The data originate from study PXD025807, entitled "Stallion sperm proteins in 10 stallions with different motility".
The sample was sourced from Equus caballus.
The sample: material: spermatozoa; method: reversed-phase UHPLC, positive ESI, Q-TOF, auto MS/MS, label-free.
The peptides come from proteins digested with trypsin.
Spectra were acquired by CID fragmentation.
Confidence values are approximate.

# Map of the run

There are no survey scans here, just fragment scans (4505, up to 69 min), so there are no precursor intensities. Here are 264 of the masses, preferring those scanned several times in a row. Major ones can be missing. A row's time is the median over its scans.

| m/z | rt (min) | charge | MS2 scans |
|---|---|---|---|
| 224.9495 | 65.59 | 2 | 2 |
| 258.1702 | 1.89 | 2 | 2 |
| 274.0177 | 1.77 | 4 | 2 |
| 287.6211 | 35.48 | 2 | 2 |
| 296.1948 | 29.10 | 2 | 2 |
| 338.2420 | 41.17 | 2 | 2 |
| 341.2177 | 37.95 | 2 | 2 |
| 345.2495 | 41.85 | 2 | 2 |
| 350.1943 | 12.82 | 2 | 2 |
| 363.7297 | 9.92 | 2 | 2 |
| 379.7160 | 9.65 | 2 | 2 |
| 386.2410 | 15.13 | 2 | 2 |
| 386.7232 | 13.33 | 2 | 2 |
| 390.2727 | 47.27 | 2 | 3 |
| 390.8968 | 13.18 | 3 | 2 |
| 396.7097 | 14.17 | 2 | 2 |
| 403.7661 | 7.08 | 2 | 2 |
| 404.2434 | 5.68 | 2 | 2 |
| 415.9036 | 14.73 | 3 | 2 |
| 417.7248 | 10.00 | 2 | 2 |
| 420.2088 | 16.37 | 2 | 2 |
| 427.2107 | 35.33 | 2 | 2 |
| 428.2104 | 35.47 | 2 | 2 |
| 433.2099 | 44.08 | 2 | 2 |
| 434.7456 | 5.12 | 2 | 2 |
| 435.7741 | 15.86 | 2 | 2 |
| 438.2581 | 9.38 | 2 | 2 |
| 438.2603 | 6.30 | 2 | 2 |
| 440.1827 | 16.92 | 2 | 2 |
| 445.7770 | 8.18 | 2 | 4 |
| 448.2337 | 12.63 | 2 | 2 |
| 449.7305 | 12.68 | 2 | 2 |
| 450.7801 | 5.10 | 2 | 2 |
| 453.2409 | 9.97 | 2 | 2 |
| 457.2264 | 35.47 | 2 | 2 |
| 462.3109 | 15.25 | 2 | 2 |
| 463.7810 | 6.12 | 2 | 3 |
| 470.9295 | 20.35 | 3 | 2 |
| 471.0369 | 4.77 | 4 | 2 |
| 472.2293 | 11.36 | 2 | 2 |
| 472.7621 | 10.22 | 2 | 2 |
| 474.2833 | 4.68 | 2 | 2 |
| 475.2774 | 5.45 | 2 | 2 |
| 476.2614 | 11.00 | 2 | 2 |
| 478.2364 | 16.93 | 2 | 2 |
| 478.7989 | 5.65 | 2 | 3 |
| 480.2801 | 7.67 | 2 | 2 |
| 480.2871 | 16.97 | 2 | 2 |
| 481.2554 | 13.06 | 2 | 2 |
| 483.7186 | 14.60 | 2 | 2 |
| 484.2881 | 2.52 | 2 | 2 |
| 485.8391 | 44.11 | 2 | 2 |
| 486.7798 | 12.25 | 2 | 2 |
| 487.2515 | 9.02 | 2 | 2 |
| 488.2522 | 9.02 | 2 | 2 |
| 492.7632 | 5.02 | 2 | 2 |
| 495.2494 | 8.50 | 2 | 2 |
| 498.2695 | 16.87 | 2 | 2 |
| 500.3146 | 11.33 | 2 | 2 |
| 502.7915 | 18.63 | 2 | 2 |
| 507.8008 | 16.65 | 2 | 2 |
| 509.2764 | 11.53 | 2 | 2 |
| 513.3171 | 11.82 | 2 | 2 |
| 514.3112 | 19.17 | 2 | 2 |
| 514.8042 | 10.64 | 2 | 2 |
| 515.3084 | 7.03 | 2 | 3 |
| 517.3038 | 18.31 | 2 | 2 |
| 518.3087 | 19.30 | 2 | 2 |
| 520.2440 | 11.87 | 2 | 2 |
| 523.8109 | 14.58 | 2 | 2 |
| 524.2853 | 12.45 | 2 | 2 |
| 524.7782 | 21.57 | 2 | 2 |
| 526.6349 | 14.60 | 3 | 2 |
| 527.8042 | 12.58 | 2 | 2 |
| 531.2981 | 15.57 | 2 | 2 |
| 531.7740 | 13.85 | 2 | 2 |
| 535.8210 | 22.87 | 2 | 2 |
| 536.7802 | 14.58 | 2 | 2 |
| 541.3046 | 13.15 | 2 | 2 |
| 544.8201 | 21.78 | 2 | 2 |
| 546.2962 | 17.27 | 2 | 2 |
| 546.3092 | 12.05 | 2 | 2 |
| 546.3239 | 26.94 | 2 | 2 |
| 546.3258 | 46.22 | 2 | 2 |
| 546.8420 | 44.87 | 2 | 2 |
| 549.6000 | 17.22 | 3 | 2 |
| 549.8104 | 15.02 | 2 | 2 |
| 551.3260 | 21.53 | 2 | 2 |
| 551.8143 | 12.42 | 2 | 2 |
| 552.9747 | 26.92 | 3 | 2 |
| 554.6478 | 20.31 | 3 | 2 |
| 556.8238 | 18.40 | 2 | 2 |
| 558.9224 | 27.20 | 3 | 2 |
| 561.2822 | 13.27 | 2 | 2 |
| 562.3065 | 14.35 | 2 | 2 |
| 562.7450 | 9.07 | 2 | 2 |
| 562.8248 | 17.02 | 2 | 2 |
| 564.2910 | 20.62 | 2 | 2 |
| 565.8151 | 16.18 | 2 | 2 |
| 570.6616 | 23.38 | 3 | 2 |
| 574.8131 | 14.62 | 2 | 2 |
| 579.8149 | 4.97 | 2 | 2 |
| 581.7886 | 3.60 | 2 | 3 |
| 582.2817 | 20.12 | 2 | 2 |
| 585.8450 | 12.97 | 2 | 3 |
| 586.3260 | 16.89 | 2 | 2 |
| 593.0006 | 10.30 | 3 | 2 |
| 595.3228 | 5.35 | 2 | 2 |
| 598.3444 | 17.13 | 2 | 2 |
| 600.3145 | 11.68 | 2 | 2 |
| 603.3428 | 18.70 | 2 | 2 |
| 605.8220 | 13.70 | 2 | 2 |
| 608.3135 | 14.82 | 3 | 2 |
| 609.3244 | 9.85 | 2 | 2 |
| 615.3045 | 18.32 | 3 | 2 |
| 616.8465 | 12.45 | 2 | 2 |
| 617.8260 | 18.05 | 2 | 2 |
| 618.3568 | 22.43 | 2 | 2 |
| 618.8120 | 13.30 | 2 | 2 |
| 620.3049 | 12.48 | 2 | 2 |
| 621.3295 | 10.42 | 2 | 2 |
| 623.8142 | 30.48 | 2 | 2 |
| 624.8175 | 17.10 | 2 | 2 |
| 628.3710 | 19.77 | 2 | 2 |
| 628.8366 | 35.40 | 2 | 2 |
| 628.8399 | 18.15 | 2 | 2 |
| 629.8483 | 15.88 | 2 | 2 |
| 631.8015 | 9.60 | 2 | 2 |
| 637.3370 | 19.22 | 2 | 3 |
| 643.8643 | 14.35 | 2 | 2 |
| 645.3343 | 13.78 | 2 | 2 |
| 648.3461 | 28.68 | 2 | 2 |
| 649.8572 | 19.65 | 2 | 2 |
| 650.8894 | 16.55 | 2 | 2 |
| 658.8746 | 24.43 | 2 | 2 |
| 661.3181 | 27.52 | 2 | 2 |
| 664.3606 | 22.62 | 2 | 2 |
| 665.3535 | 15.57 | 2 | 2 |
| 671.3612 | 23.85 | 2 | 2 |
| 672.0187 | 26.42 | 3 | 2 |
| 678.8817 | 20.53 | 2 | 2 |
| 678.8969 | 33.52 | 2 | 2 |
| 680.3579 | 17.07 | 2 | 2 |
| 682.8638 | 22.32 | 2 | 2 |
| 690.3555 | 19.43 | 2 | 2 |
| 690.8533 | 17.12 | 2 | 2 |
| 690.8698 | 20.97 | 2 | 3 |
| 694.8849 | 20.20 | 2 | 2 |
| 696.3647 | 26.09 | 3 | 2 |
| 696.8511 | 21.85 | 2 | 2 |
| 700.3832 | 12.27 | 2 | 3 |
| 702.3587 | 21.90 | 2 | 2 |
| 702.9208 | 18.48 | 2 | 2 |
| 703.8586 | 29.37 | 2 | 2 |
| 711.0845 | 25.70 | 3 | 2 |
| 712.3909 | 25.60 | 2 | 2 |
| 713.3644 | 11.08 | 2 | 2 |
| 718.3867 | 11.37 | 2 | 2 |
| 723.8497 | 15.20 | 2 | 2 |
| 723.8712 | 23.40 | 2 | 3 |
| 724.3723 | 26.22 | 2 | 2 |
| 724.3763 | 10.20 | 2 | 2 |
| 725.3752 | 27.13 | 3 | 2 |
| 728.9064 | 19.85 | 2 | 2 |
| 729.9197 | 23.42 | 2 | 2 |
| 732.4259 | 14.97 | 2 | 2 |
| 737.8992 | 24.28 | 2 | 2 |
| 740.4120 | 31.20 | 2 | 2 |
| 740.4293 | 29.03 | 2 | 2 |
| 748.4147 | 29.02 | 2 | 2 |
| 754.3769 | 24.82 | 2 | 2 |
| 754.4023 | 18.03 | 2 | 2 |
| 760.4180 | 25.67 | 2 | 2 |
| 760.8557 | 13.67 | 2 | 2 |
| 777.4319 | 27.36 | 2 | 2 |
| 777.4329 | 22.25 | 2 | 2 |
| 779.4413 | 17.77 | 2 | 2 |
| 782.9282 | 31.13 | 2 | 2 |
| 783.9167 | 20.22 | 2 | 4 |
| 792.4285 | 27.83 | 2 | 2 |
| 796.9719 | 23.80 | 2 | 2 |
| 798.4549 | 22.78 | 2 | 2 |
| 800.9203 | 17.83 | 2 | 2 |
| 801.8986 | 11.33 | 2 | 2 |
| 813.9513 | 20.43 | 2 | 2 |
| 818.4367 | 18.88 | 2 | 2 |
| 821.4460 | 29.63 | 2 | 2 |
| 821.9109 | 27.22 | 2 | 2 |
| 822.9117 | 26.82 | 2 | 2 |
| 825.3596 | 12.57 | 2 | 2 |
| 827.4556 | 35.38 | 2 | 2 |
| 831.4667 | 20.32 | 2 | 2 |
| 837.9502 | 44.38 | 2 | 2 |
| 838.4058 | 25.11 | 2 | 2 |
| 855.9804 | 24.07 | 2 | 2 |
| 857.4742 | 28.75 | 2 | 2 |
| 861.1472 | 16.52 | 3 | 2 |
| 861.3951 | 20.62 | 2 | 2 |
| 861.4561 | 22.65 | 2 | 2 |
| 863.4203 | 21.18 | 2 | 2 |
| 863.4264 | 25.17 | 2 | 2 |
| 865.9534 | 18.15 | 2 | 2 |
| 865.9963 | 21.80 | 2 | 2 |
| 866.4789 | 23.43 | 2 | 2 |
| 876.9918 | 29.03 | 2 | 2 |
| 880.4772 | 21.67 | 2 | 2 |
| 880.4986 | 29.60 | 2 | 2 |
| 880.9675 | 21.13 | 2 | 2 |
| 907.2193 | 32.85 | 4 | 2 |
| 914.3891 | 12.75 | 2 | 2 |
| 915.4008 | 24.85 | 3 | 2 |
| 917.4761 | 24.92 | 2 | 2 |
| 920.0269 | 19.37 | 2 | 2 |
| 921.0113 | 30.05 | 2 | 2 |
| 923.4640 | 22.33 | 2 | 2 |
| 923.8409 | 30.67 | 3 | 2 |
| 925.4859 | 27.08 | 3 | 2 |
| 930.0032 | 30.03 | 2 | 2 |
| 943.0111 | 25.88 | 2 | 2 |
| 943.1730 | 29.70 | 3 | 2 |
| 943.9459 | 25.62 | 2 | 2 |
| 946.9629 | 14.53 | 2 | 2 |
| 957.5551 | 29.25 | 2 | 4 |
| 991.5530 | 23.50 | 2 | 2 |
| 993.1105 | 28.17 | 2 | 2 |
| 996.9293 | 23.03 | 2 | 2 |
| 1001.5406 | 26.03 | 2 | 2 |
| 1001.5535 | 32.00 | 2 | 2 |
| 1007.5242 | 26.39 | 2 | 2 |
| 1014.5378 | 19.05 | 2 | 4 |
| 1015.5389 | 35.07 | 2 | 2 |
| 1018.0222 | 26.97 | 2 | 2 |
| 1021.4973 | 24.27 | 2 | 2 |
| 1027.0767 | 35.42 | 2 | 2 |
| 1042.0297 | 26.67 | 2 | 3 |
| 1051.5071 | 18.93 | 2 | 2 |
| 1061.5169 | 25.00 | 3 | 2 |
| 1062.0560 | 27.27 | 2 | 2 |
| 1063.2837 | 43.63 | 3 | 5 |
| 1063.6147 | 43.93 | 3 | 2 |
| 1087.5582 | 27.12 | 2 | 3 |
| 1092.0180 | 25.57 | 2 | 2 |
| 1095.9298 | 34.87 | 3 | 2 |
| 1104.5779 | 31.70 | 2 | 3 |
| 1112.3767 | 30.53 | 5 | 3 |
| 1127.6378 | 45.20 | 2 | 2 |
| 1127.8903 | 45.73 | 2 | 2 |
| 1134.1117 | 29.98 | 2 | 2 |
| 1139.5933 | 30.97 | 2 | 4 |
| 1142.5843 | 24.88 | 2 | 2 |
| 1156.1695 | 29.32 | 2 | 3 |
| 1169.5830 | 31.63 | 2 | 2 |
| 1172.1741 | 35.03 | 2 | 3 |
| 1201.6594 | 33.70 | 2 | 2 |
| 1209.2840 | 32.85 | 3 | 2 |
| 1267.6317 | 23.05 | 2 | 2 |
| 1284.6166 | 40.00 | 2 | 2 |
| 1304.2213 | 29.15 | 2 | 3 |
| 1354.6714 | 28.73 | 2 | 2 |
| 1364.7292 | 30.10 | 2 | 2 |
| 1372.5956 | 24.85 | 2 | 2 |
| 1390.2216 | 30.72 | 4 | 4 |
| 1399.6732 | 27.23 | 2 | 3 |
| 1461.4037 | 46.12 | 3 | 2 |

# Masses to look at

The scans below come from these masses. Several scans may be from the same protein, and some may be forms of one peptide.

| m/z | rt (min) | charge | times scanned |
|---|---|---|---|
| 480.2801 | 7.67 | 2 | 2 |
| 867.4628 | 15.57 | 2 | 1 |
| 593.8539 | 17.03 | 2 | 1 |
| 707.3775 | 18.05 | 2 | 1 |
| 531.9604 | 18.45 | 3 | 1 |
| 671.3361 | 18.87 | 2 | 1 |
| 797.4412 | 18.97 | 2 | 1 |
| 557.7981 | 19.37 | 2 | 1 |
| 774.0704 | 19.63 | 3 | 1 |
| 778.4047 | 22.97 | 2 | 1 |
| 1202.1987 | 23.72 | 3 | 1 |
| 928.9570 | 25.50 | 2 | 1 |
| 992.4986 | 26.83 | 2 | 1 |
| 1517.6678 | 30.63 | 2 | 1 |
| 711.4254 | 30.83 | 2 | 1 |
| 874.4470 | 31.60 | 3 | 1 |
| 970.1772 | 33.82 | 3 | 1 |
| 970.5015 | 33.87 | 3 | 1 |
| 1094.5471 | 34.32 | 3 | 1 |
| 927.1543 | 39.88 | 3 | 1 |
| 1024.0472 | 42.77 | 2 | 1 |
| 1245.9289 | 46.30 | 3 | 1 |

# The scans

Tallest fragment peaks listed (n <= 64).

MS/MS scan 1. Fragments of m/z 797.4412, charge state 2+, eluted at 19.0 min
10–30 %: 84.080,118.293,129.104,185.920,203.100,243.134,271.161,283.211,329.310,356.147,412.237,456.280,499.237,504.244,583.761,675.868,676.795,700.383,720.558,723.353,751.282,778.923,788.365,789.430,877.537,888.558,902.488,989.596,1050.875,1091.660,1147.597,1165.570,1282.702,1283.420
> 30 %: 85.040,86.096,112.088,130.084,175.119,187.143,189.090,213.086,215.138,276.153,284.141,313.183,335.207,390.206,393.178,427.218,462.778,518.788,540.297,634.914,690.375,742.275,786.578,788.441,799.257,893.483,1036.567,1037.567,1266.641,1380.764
Ion assignments: 86.096 imm. L/I, 112.088 imm. R-NH3, 175.119 y1, 187.143 a2, 215.138 b2, 518.788 y8^2, 540.297 b5-H2O, 690.375 y11^2, 788.441 parent-H2O^2, 1036.567 y8, 1037.567 y8 isotope, 1147.597 y9-H2O, 1282.702 b11
Possible identities: {"TLITEPTHYLIHR": "almost certain, 99%"}

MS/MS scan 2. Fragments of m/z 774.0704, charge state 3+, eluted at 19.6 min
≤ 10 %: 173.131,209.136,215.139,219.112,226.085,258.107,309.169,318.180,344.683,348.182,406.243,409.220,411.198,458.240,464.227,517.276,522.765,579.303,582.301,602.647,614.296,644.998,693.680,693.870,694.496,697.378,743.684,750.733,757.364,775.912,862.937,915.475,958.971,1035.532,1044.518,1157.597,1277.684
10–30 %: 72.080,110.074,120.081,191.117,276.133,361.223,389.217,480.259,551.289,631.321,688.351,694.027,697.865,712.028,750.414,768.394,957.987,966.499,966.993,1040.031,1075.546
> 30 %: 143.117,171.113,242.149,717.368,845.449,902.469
Ion assignments: 72.080 imm. V, 110.074 imm. H, 120.081 imm. F, 143.117 a2, 171.113 b2, 191.117 internal AF-CO, 219.112 internal AF, 242.149 b3, 276.133 internal FQ, 318.180 internal VAF, 344.683 y6^2, 361.223 a4, 389.217 b4, 409.220 y3, 411.198 internal NPQA, 458.240 y8^2, 480.259 y4, 517.276 b5, 522.765 y9^2, 551.289 y5, 579.303 y10^2, 582.301 b11^2, 614.296 b6-NH3, 631.321 b6, 688.351 y6, 697.378 y12^2, 717.368 y19^3, 768.394 parent-NH3^3, 845.449 y15^2, 902.469 y16^2, 915.475 y8, 957.987 y17-NH3^2, 966.499 y17^2, 966.993 y17^2 isotope, 1040.031 y18^2, 1044.518 y9, 1075.546 y19^2, 1157.597 y10
Possible identities: {"AVAFQNPQAHVIENLHAAAYR": "almost certain, 99%"}

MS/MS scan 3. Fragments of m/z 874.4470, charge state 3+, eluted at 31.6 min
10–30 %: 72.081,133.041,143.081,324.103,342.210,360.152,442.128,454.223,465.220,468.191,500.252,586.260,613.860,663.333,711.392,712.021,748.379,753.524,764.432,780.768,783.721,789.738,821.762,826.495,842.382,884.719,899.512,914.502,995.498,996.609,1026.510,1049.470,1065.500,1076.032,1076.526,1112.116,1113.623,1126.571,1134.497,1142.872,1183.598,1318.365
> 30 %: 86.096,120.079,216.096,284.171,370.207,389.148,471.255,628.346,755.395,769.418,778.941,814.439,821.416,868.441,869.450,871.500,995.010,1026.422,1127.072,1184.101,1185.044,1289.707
Ion assignments: 72.081 imm. V, 86.096 imm. L/I, 143.081 b2, 284.171 y2, 342.210 a4, 370.207 b4, 454.223 b5-NH3, 471.255 b5, 613.860 y12^2, 814.439 y16^2, 868.441 parent-H2O^3, 914.502 y18^2, 1065.500 b10, 1113.623 y11, 1126.571 y21^2, 1183.598 y22^2, 1184.101 y22^2 isotope
Possible identities: {"AAINTYC(+57.02)SLAAC(+57.02)VLTSVALSSALHK": "highly likely, 90%"}

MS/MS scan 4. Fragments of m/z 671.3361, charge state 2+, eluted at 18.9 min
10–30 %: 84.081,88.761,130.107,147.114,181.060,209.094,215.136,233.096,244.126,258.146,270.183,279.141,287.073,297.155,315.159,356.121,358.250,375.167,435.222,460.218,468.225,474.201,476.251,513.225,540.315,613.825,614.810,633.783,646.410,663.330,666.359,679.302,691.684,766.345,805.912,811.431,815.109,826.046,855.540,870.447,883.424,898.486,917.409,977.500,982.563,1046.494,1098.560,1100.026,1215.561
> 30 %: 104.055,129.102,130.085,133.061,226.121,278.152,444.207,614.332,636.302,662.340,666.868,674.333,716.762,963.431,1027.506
Ion assignments: 84.081 imm. K-NH3, 104.055 imm. M, 129.102 y1-H2O, 130.085 y1-NH3, 130.107 y1-H2O isotope, 147.114 y1, 226.121 b2-H2O, 244.126 b2, 278.152 y2, 297.155 b3-H2O, 435.222 internal SFSL, 444.207 b4, 513.225 b5-H2O, 613.825 y11^2, 662.340 parent-H2O^2, 811.431 y7, 898.486 y8, 977.500 b9, 1027.506 y9, 1098.560 y10
Possible identities: {"DKAESFSLVSMK": "almost certain, 99%"}

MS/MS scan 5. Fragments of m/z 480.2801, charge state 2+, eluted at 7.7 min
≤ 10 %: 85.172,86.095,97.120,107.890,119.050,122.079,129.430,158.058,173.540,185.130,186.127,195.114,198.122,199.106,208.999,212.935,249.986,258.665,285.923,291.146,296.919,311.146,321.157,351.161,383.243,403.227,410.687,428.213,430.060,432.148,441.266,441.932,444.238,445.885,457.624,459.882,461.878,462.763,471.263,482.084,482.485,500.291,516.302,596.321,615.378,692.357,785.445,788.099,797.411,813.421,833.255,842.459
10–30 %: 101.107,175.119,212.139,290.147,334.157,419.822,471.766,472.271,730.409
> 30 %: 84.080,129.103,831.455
Ion assignments: 84.080 imm. K-NH3, 86.095 imm. L/I, 101.107 a1, 175.119 y1, 212.139 b2-H2O, 258.665 y4^2, 290.147 y2, 403.227 y3, 444.238 b4, 471.766 parent-NH3^2, 615.378 y5, 730.409 y6, 785.445 b7, 831.455 y7
Possible identities: {"KTDVIIDR": "almost certain, 99%"}

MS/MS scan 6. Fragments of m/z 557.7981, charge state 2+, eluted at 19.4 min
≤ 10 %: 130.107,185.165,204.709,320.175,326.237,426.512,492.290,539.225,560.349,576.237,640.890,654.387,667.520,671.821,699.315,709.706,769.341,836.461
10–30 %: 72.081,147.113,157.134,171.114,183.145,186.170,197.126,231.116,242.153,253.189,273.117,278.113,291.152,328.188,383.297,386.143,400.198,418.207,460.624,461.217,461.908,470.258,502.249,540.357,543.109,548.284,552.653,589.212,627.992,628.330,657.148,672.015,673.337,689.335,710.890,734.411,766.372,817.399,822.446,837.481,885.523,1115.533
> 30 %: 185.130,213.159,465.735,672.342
Ion assignments: 147.113 y1, 157.134 a2, 185.130 b2, 400.198 y7-H2O^2, 461.217 y4, 465.735 y8^2, 576.237 y5, 654.387 b6, 689.335 y6, 734.411 b7-NH3, 817.399 y7
Possible identities: {"ALLQLDPC(+57.02)GK": "almost certain, 99%"}

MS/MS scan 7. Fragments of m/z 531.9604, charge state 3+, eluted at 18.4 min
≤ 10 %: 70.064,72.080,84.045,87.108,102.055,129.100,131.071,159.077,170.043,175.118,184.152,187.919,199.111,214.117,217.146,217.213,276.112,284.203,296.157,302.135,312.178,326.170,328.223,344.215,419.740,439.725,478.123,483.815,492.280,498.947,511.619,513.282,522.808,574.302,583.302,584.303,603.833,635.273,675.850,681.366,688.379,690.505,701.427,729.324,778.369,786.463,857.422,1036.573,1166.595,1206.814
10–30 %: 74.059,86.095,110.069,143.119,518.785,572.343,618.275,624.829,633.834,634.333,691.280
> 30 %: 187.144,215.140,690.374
The same neutral mass as scan 1, at another charge. Shared peaks include scan 1's b2, y1, y8, y8^2 and y11^2.
Ion assignments: 70.064 imm. P, 74.059 a1, 84.045 imm. E-H2O, 86.095 imm. L/I, 102.055 imm. E, 110.069 imm. H, 175.118 y1, 187.144 a2, 215.140 b2, 312.178 y2, 328.223 b3, 419.740 y6^2, 518.785 y8^2, 574.302 y9-H2O^2, 583.302 y9^2, 624.829 y10-H2O^2, 633.834 y10^2, 634.333 y10^2 isotope, 681.366 y11-H2O^2, 690.374 y11^2, 1036.573 y8
Possible identities: {"TLITEPTHYLIHR": "almost certain, 99%"}

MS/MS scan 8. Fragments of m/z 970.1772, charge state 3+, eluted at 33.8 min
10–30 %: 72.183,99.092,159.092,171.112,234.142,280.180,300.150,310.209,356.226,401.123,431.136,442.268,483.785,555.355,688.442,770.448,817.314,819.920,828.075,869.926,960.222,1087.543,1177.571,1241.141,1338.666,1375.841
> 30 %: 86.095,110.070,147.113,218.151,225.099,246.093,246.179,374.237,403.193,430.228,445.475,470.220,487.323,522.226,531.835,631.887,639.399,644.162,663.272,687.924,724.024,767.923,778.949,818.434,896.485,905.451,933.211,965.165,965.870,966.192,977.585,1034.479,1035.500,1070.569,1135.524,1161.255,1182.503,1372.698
Ion assignments: 86.095 imm. L/I, 147.113 y1, 171.112 b2, 246.179 y2, 356.226 y3-H2O, 374.237 y3, 430.228 internal TNTL, 442.268 b5, 487.323 y4, 770.448 b8, 818.434 y7, 905.451 y8, 1375.841 b14-NH3
Possible identities: {"AVAVTNTLPVLLSLYMSTESSEDLQVK": "highly likely, 90%"}

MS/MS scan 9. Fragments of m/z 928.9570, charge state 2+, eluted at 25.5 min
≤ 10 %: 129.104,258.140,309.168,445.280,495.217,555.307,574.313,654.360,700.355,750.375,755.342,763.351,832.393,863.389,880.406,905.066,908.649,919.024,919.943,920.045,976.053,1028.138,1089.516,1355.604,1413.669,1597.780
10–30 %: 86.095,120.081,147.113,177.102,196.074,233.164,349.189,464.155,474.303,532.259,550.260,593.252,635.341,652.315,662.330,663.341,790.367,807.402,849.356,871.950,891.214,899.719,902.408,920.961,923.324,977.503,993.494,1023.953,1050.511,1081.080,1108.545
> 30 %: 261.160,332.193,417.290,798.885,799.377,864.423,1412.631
Ion assignments: 86.095 imm. L/I, 120.081 imm. F, 129.104 y1-H2O, 147.113 y1, 233.164 a2, 261.160 b2, 332.193 b3, 349.189 y3, 445.280 b4, 532.259 y5-H2O, 550.260 y5, 662.330 b6, 663.341 y6, 750.375 y7, 763.351 y15^2, 790.367 y8-NH3, 798.885 y16^2, 807.402 y8, 864.423 y9, 880.406 b8, 919.943 parent-H2O^2, 977.503 y10, 993.494 b9, 1050.511 b10, 1089.516 b11-H2O, 1108.545 y11, 1355.604 y13, 1412.631 y14
Possible identities: {"FLALGC(+57.02)SMLGGSLNSAMK": "almost certain, 99%"}

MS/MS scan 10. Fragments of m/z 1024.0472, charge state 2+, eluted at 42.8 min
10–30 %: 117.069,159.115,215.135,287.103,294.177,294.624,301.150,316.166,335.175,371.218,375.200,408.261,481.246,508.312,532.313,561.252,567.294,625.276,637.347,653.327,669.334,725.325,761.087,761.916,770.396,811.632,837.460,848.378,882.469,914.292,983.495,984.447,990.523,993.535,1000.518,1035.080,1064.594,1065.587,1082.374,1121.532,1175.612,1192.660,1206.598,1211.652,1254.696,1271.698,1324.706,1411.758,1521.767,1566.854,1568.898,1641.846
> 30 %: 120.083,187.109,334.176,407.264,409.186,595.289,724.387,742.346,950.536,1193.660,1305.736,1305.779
Ion assignments: 120.083 imm. F, 159.115 a2, 187.109 b2, 294.177 y2, 316.166 b3-H2O, 334.176 b3, 375.200 internal NFI, 407.264 y3, 409.186 internal FFN, 481.246 b4, 508.312 y4, 567.294 a5, 595.289 b5, 637.347 y5, 724.387 y6, 725.325 b6-NH3, 742.346 b6, 837.460 y7, 983.495 b8, 1064.594 y9, 1175.612 y10-NH3, 1192.660 y10, 1305.736 y11, 1521.767 b13-H2O, 1566.854 y13
Possible identities: {"SVFFNFIQNLLSETIFK": "almost certain, 99%"}

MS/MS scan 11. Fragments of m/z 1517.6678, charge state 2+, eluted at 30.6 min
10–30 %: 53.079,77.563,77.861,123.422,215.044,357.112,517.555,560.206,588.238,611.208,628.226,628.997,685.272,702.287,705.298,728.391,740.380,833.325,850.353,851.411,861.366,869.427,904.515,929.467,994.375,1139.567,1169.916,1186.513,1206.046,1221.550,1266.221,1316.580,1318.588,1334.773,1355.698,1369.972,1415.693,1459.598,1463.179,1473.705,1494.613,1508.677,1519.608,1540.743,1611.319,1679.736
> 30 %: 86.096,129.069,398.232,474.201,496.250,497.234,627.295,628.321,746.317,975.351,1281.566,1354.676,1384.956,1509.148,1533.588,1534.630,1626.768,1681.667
Ion assignments: 86.096 imm. L/I, 474.201 b4, 496.250 y3, 588.238 b5, 627.295 y4, 740.380 y5, 746.317 b7, 851.411 y6-H2O, 869.427 y6, 975.351 b9-H2O, 1316.580 b12-H2O, 1354.676 y10, 1494.613 b13, 1508.677 parent-H2O^2, 1509.148 parent-NH3^2, 1533.588 b14-H2O, 1540.743 y12
Possible identities: {"AC(+57.02)IENGTSC(+57.02)IDIC(+57.02)GEPQFLELMYWK": "highly likely, 90%"}

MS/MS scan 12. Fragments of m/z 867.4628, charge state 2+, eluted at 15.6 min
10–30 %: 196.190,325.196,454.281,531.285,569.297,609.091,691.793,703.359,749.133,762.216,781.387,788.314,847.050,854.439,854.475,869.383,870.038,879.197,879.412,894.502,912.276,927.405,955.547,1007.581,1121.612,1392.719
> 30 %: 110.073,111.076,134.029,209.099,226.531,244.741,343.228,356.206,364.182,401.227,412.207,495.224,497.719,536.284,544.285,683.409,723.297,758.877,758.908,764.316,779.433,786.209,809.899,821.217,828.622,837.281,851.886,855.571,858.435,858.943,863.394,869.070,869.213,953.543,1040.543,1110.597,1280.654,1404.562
Ion assignments: 110.073 imm. H, 454.281 y4, 569.297 y5, 781.387 y7, 854.475 b8, 858.943 parent-NH3^2, 953.543 b9, 1121.612 y11, 1280.654 b12
Possible identities: {"LLRDDVAAVPDDVHAK": "highly likely, 90%"}

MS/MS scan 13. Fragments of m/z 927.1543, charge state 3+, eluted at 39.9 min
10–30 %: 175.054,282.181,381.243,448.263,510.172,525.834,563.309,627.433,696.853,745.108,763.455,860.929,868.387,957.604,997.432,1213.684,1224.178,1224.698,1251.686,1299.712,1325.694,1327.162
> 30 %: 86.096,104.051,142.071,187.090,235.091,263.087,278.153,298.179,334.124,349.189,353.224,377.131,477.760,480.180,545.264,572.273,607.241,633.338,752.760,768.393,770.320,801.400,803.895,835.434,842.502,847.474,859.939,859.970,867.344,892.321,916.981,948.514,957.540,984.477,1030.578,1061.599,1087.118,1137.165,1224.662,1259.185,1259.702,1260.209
Ion assignments: none made
Possible identities: none found

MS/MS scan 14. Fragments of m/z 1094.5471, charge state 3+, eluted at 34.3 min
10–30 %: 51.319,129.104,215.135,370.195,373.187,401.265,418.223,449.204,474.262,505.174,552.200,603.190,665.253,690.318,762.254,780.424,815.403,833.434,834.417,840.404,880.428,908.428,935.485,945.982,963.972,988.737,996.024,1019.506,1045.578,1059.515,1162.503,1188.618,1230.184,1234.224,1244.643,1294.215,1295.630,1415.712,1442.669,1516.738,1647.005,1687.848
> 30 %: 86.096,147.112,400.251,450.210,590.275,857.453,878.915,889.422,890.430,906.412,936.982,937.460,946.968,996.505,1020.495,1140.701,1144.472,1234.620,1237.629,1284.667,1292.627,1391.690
Ion assignments: 86.096 imm. L/I, 129.104 y1-H2O, 147.112 y1, 373.187 b7-NH3^2, 400.251 y4, 450.210 b4, 590.275 y10^2, 815.403 b8-H2O, 833.434 b8, 880.428 b17-H2O^2, 889.422 b17^2, 906.412 y8, 936.982 b18-H2O^2, 937.460 b18-NH3^2, 945.982 b18^2, 1019.506 y9, 1045.578 b10, 1162.503 y10-NH3, 1188.618 b22^2, 1292.627 y11, 1391.690 y12
Possible identities: {"HSPQLAQAIVDC(+57.02)GALDTLVIC(+57.02)LEDFDPGVK": "highly likely, 90%"}

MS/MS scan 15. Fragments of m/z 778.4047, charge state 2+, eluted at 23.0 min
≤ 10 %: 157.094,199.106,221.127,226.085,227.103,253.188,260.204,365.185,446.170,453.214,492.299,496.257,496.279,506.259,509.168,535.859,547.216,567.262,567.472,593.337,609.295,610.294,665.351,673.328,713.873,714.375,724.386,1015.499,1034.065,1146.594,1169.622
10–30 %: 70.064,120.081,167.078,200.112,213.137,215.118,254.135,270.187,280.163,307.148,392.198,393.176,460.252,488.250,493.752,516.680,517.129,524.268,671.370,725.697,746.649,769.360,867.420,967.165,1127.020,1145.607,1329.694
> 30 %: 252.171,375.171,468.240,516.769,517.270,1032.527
Ion assignments: 70.064 imm. P, 120.081 imm. F, 199.106 a2, 227.103 b2, 393.176 b4-H2O, 468.240 y8^2, 492.299 y4, 496.279 a5, 506.259 b5-H2O, 516.769 y9^2, 524.268 b5, 593.337 y5, 665.351 y12^2, 713.873 y13^2, 714.375 y13^2 isotope, 724.386 y6, 1015.499 y9-NH3, 1032.527 y9, 1145.607 y10, 1329.694 y12
Possible identities: {"EPPSLPPNMTFGIR": "almost certain, 99%"}

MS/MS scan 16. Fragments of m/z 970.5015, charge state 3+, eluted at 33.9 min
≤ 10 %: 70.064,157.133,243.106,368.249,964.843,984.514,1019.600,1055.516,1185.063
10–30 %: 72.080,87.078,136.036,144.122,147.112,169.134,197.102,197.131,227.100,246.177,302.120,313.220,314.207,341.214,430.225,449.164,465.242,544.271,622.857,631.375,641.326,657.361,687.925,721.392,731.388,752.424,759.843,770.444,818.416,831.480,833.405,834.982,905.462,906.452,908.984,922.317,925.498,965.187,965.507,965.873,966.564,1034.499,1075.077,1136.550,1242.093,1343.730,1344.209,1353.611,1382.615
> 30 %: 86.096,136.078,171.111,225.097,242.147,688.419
Ion assignments: 70.064 imm. P, 72.080 imm. V, 86.096 imm. L/I, 136.078 imm. Y, 147.112 y1, 171.111 b2, 242.147 b3, 246.177 y2, 313.220 a4, 314.207 internal LLS, 341.214 b4, 430.225 internal TNTL, 449.164 internal MSTE, 657.361 b7, 731.388 y6, 752.424 b8-H2O, 770.444 b8, 818.416 y7, 905.462 y8, 906.452 y16-H2O^2, 966.564 b10, 1034.499 y9, 1353.611 y12
Possible identities: {"AVAVTNTLPVLLSLYMSTESSEDLQVK picked at isotope +1": "about even, 60%", "anything else": "about even, 40%"}

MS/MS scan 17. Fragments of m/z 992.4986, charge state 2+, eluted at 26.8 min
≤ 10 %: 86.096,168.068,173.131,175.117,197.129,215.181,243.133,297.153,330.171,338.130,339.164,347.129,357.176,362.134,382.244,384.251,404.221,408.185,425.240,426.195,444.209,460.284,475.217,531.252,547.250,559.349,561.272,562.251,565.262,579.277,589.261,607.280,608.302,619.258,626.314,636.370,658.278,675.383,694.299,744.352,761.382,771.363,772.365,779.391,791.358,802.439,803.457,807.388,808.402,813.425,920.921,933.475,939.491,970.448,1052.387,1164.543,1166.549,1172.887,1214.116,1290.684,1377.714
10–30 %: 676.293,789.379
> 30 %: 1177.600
Ion assignments: 86.096 imm. L/I, 175.117 y1, 243.133 b2, 339.164 b3-H2O, 357.176 b3, 426.195 b4-H2O, 444.209 b4, 460.284 y4, 559.349 y5, 579.277 a5, 589.261 b5-H2O, 607.280 b5, 676.293 b6-H2O, 694.299 b6, 779.391 a7, 789.379 b7-H2O, 802.439 y8, 807.388 b7, 933.475 y9, 1164.543 b10-H2O, 1177.600 y11, 1290.684 y12, 1377.714 y13
Possible identities: {"ELNSYSIPFMGADVSVVR": "almost certain, 99%"}

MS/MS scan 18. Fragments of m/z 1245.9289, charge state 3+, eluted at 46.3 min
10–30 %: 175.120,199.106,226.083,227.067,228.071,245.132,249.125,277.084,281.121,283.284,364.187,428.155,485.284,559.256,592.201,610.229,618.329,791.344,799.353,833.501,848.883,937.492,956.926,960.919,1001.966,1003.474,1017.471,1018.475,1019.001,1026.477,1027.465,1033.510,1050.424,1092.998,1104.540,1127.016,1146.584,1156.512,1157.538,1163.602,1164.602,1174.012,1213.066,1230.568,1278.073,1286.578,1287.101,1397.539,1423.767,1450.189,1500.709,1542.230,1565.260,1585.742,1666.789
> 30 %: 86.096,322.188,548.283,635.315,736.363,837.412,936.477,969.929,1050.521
Ion assignments: 86.096 imm. L/I, 175.120 y1, 226.083 b2-H2O, 227.067 b2-NH3, 245.132 internal LM, 322.188 y2, 364.187 internal YTV, 428.155 b4-H2O, 548.283 y4, 592.201 b5-NH3, 635.315 y5, 736.363 y6, 791.344 b7-H2O, 837.412 y7, 936.477 y8, 960.919 b16-H2O^2, 969.929 b16^2, 1017.471 b17-H2O^2, 1026.477 b17^2, 1033.510 y9-NH3, 1050.521 y9, 1146.584 y10-NH3, 1156.512 b19^2, 1163.602 y10, 1164.602 y10 isotope, 1278.073 b21-NH3^2, 1286.578 b21^2, 1423.767 y12, 1542.230 b26-NH3^2, 1585.742 b27-NH3^2
Possible identities: {"ENMAYTVEC(+57.02)LRDDIDILMEFLLNVTTSPEFR picked at isotope +1": "highly likely, 90%"}

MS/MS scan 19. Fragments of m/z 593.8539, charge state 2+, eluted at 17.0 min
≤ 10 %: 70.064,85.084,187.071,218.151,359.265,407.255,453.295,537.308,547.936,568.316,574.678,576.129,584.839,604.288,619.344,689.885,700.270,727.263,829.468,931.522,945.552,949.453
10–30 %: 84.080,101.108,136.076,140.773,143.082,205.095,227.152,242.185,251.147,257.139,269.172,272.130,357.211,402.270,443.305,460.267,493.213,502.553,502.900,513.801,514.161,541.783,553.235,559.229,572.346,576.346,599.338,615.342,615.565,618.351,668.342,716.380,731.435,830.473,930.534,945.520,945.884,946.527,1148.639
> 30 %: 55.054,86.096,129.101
Ion assignments: 84.080 imm. K-NH3, 86.096 imm. L/I, 101.108 imm. K, 129.101 y1-H2O, 218.151 y2, 242.185 b2, 357.211 b3, 402.270 y4, 537.308 y10^2, 618.351 y6, 731.435 y7, 945.520 y9
Possible identities: {"LKDVISEAIAK": "almost certain, 99%"}

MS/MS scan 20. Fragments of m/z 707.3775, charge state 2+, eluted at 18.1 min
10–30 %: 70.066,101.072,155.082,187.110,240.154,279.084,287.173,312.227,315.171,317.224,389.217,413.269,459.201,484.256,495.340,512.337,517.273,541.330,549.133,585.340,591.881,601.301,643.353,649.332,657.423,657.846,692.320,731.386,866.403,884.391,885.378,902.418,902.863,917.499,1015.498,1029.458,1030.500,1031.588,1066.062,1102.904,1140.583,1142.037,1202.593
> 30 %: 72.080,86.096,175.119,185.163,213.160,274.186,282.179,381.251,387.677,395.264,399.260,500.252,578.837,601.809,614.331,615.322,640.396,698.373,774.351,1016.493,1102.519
Ion assignments: 70.066 imm. P, 72.080 imm. V, 86.096 imm. L/I, 175.119 y1, 185.163 a2, 213.160 b2, 274.186 y2, 312.227 b3, 381.251 b4-H2O, 387.677 y6^2, 389.217 y3, 399.260 b4, 500.252 y4-NH3, 512.337 b5, 517.273 y4, 601.301 y10^2, 614.331 y5, 640.396 b6, 649.332 y11-NH3^2, 657.846 y11^2, 698.373 parent-H2O^2, 774.351 y6, 884.391 y7-H2O, 885.378 y7-NH3, 902.418 y7, 1015.498 y8, 1102.519 y9, 1140.583 b10
Possible identities: {"VIVSLQC(+57.02)PQDVR": "almost certain, 99%"}

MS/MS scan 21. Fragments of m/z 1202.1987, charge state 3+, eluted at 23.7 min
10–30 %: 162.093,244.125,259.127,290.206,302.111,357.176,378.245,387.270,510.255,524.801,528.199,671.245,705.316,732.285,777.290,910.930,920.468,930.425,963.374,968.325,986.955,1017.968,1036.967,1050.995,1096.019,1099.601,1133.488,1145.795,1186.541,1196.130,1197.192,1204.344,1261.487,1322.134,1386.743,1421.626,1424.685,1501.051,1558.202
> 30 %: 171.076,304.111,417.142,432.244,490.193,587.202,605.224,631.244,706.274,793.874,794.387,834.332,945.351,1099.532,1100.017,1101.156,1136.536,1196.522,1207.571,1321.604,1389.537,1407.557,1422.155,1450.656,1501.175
Ion assignments: 171.076 b2-H2O, 244.125 y2-H2O, 304.111 b3, 417.142 internal DWD, 490.193 b4, 510.255 y4, 587.202 b5-H2O, 605.224 b5, 706.274 b6, 793.874 y13^2, 834.332 b8, 920.468 y8, 930.425 y16^2, 945.351 b9-H2O, 963.374 b9, 986.955 y17^2, 1050.995 y18^2, 1099.532 y19^2, 1101.156 y29^3, 1196.522 parent-NH3^3, 1321.604 y23^2, 1389.537 b13-H2O, 1407.557 b13, 1421.626 y25^2, 1558.202 y28^2
Possible identities: {"STDWDTGAETEDVPQLSGEYEMDKPEALTFDK": "highly likely, 90%"}

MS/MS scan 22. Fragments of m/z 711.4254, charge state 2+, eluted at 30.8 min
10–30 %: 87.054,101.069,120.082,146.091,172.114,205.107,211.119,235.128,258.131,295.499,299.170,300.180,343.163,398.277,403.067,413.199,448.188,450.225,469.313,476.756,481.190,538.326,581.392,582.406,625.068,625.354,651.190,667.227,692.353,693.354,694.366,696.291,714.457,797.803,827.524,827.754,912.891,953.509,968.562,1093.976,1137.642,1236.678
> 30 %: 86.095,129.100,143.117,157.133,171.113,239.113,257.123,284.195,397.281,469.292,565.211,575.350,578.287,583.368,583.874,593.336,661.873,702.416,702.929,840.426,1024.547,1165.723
Ion assignments: 86.095 imm. L/I, 101.069 a1, 239.113 b2-H2O, 257.123 b2, 450.225 b4-NH3, 469.292 y8-H2O^2, 578.287 b5-NH3, 583.368 y10^2, 583.874 y10^2 isotope, 702.416 parent-H2O^2, 714.457 y6, 827.524 y7, 1165.723 y10
Possible identities: {"QQPIQLILEAIR": "highly likely, 90%"}

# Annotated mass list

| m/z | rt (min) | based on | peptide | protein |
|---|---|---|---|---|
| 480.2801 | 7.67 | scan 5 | KTDVIIDR | Chromosome 1 C15orf48 homolog (A0A9R1SP88) |
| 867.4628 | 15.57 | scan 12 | LLRDDVAAVPDDVHAK | HSPB9 |
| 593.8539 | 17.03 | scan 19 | LKDVISEAIAK | AK7 |
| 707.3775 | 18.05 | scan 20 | VIVSLQC(+57.02)PQDVR | ARMC12 |
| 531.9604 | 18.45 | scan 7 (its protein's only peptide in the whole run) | TLITEPTHYLIHR | FSIP2 (rests on one peptide) |
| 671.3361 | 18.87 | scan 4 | DKAESFSLVSMK | AKAP3 |
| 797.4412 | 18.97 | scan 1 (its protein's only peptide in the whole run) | TLITEPTHYLIHR | FSIP2 (rests on one peptide) |
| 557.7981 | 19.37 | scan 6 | ALLQLDPC(+57.02)GK | ROPN1L |
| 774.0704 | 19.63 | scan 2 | AVAFQNPQAHVIENLHAAAYR | Cytochrome b-c1 complex subunit 2, mitochondrial (K9K4B9) |
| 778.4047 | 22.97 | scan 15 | EPPSLPPNMTFGIR | CFAP77 |
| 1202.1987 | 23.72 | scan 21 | STDWDTGAETEDVPQLSGEYEMDKPEALTFDK | SPESP1 |
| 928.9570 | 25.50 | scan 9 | FLALGC(+57.02)SMLGGSLNSAMK | ROPN1L |
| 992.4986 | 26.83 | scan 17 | ELNSYSIPFMGADVSVVR | SCCPDH |
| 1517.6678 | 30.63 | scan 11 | AC(+57.02)IENGTSC(+57.02)IDIC(+57.02)GEPQFLELMYWK | SCCPDH |
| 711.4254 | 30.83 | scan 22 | QQPIQLILEAIR | ZAN |
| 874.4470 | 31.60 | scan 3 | AAINTYC(+57.02)SLAAC(+57.02)VLTSVALSSALHK | RHCG |
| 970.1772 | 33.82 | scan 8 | AVAVTNTLPVLLSLYMSTESSEDLQVK | SPAG6 |
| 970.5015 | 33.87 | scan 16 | AVAVTNTLPVLLSLYMSTESSEDLQVK picked at isotope +1 (uncertain) | SPAG6, if the peptide is right |
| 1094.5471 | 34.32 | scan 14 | HSPQLAQAIVDC(+57.02)GALDTLVIC(+57.02)LEDFDPGVK | SPAG6 |
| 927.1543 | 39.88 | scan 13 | no label | - |
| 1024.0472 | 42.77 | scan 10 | SVFFNFIQNLLSETIFK | AKAP3 |
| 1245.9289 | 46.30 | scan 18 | ENMAYTVEC(+57.02)LRDDIDILMEFLLNVTTSPEFR picked at isotope +1 | Cytochrome b-c1 complex subunit 2, mitochondrial (K9K4B9) |

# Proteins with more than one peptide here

- Scans 2 and 18: 2 peptides of Cytochrome b-c1 complex subunit 2, mitochondrial (K9K4B9). These scans cover residues 117-147 and 163-183 of its 453 residues.
- Scans 4 and 10: 2 peptides of A-kinase anchoring protein 3 (AKAP3, A0A3Q2HIA1). These scans cover residues 407-418 and 600-616 of its 861 residues.
- Scans 6 and 9: 2 peptides of Ropporin-1-like protein (ROPN1L, F6ZXW0). These scans cover residues 140-149 and 156-173 of its 245 residues.
- Scans 8 and 14: 2 peptides of Sperm-associated antigen 6 (SPAG6, F6SVJ0). These scans cover residues 113-142 and 373-399 of its 509 residues. Scan 16 may belong here too.
- Scans 11 and 17: 2 peptides of Saccharopine dehydrogenase-like oxidoreductase (SCCPDH, F6VHF2). These scans cover residues 247-271 and 375-392 of its 564 residues.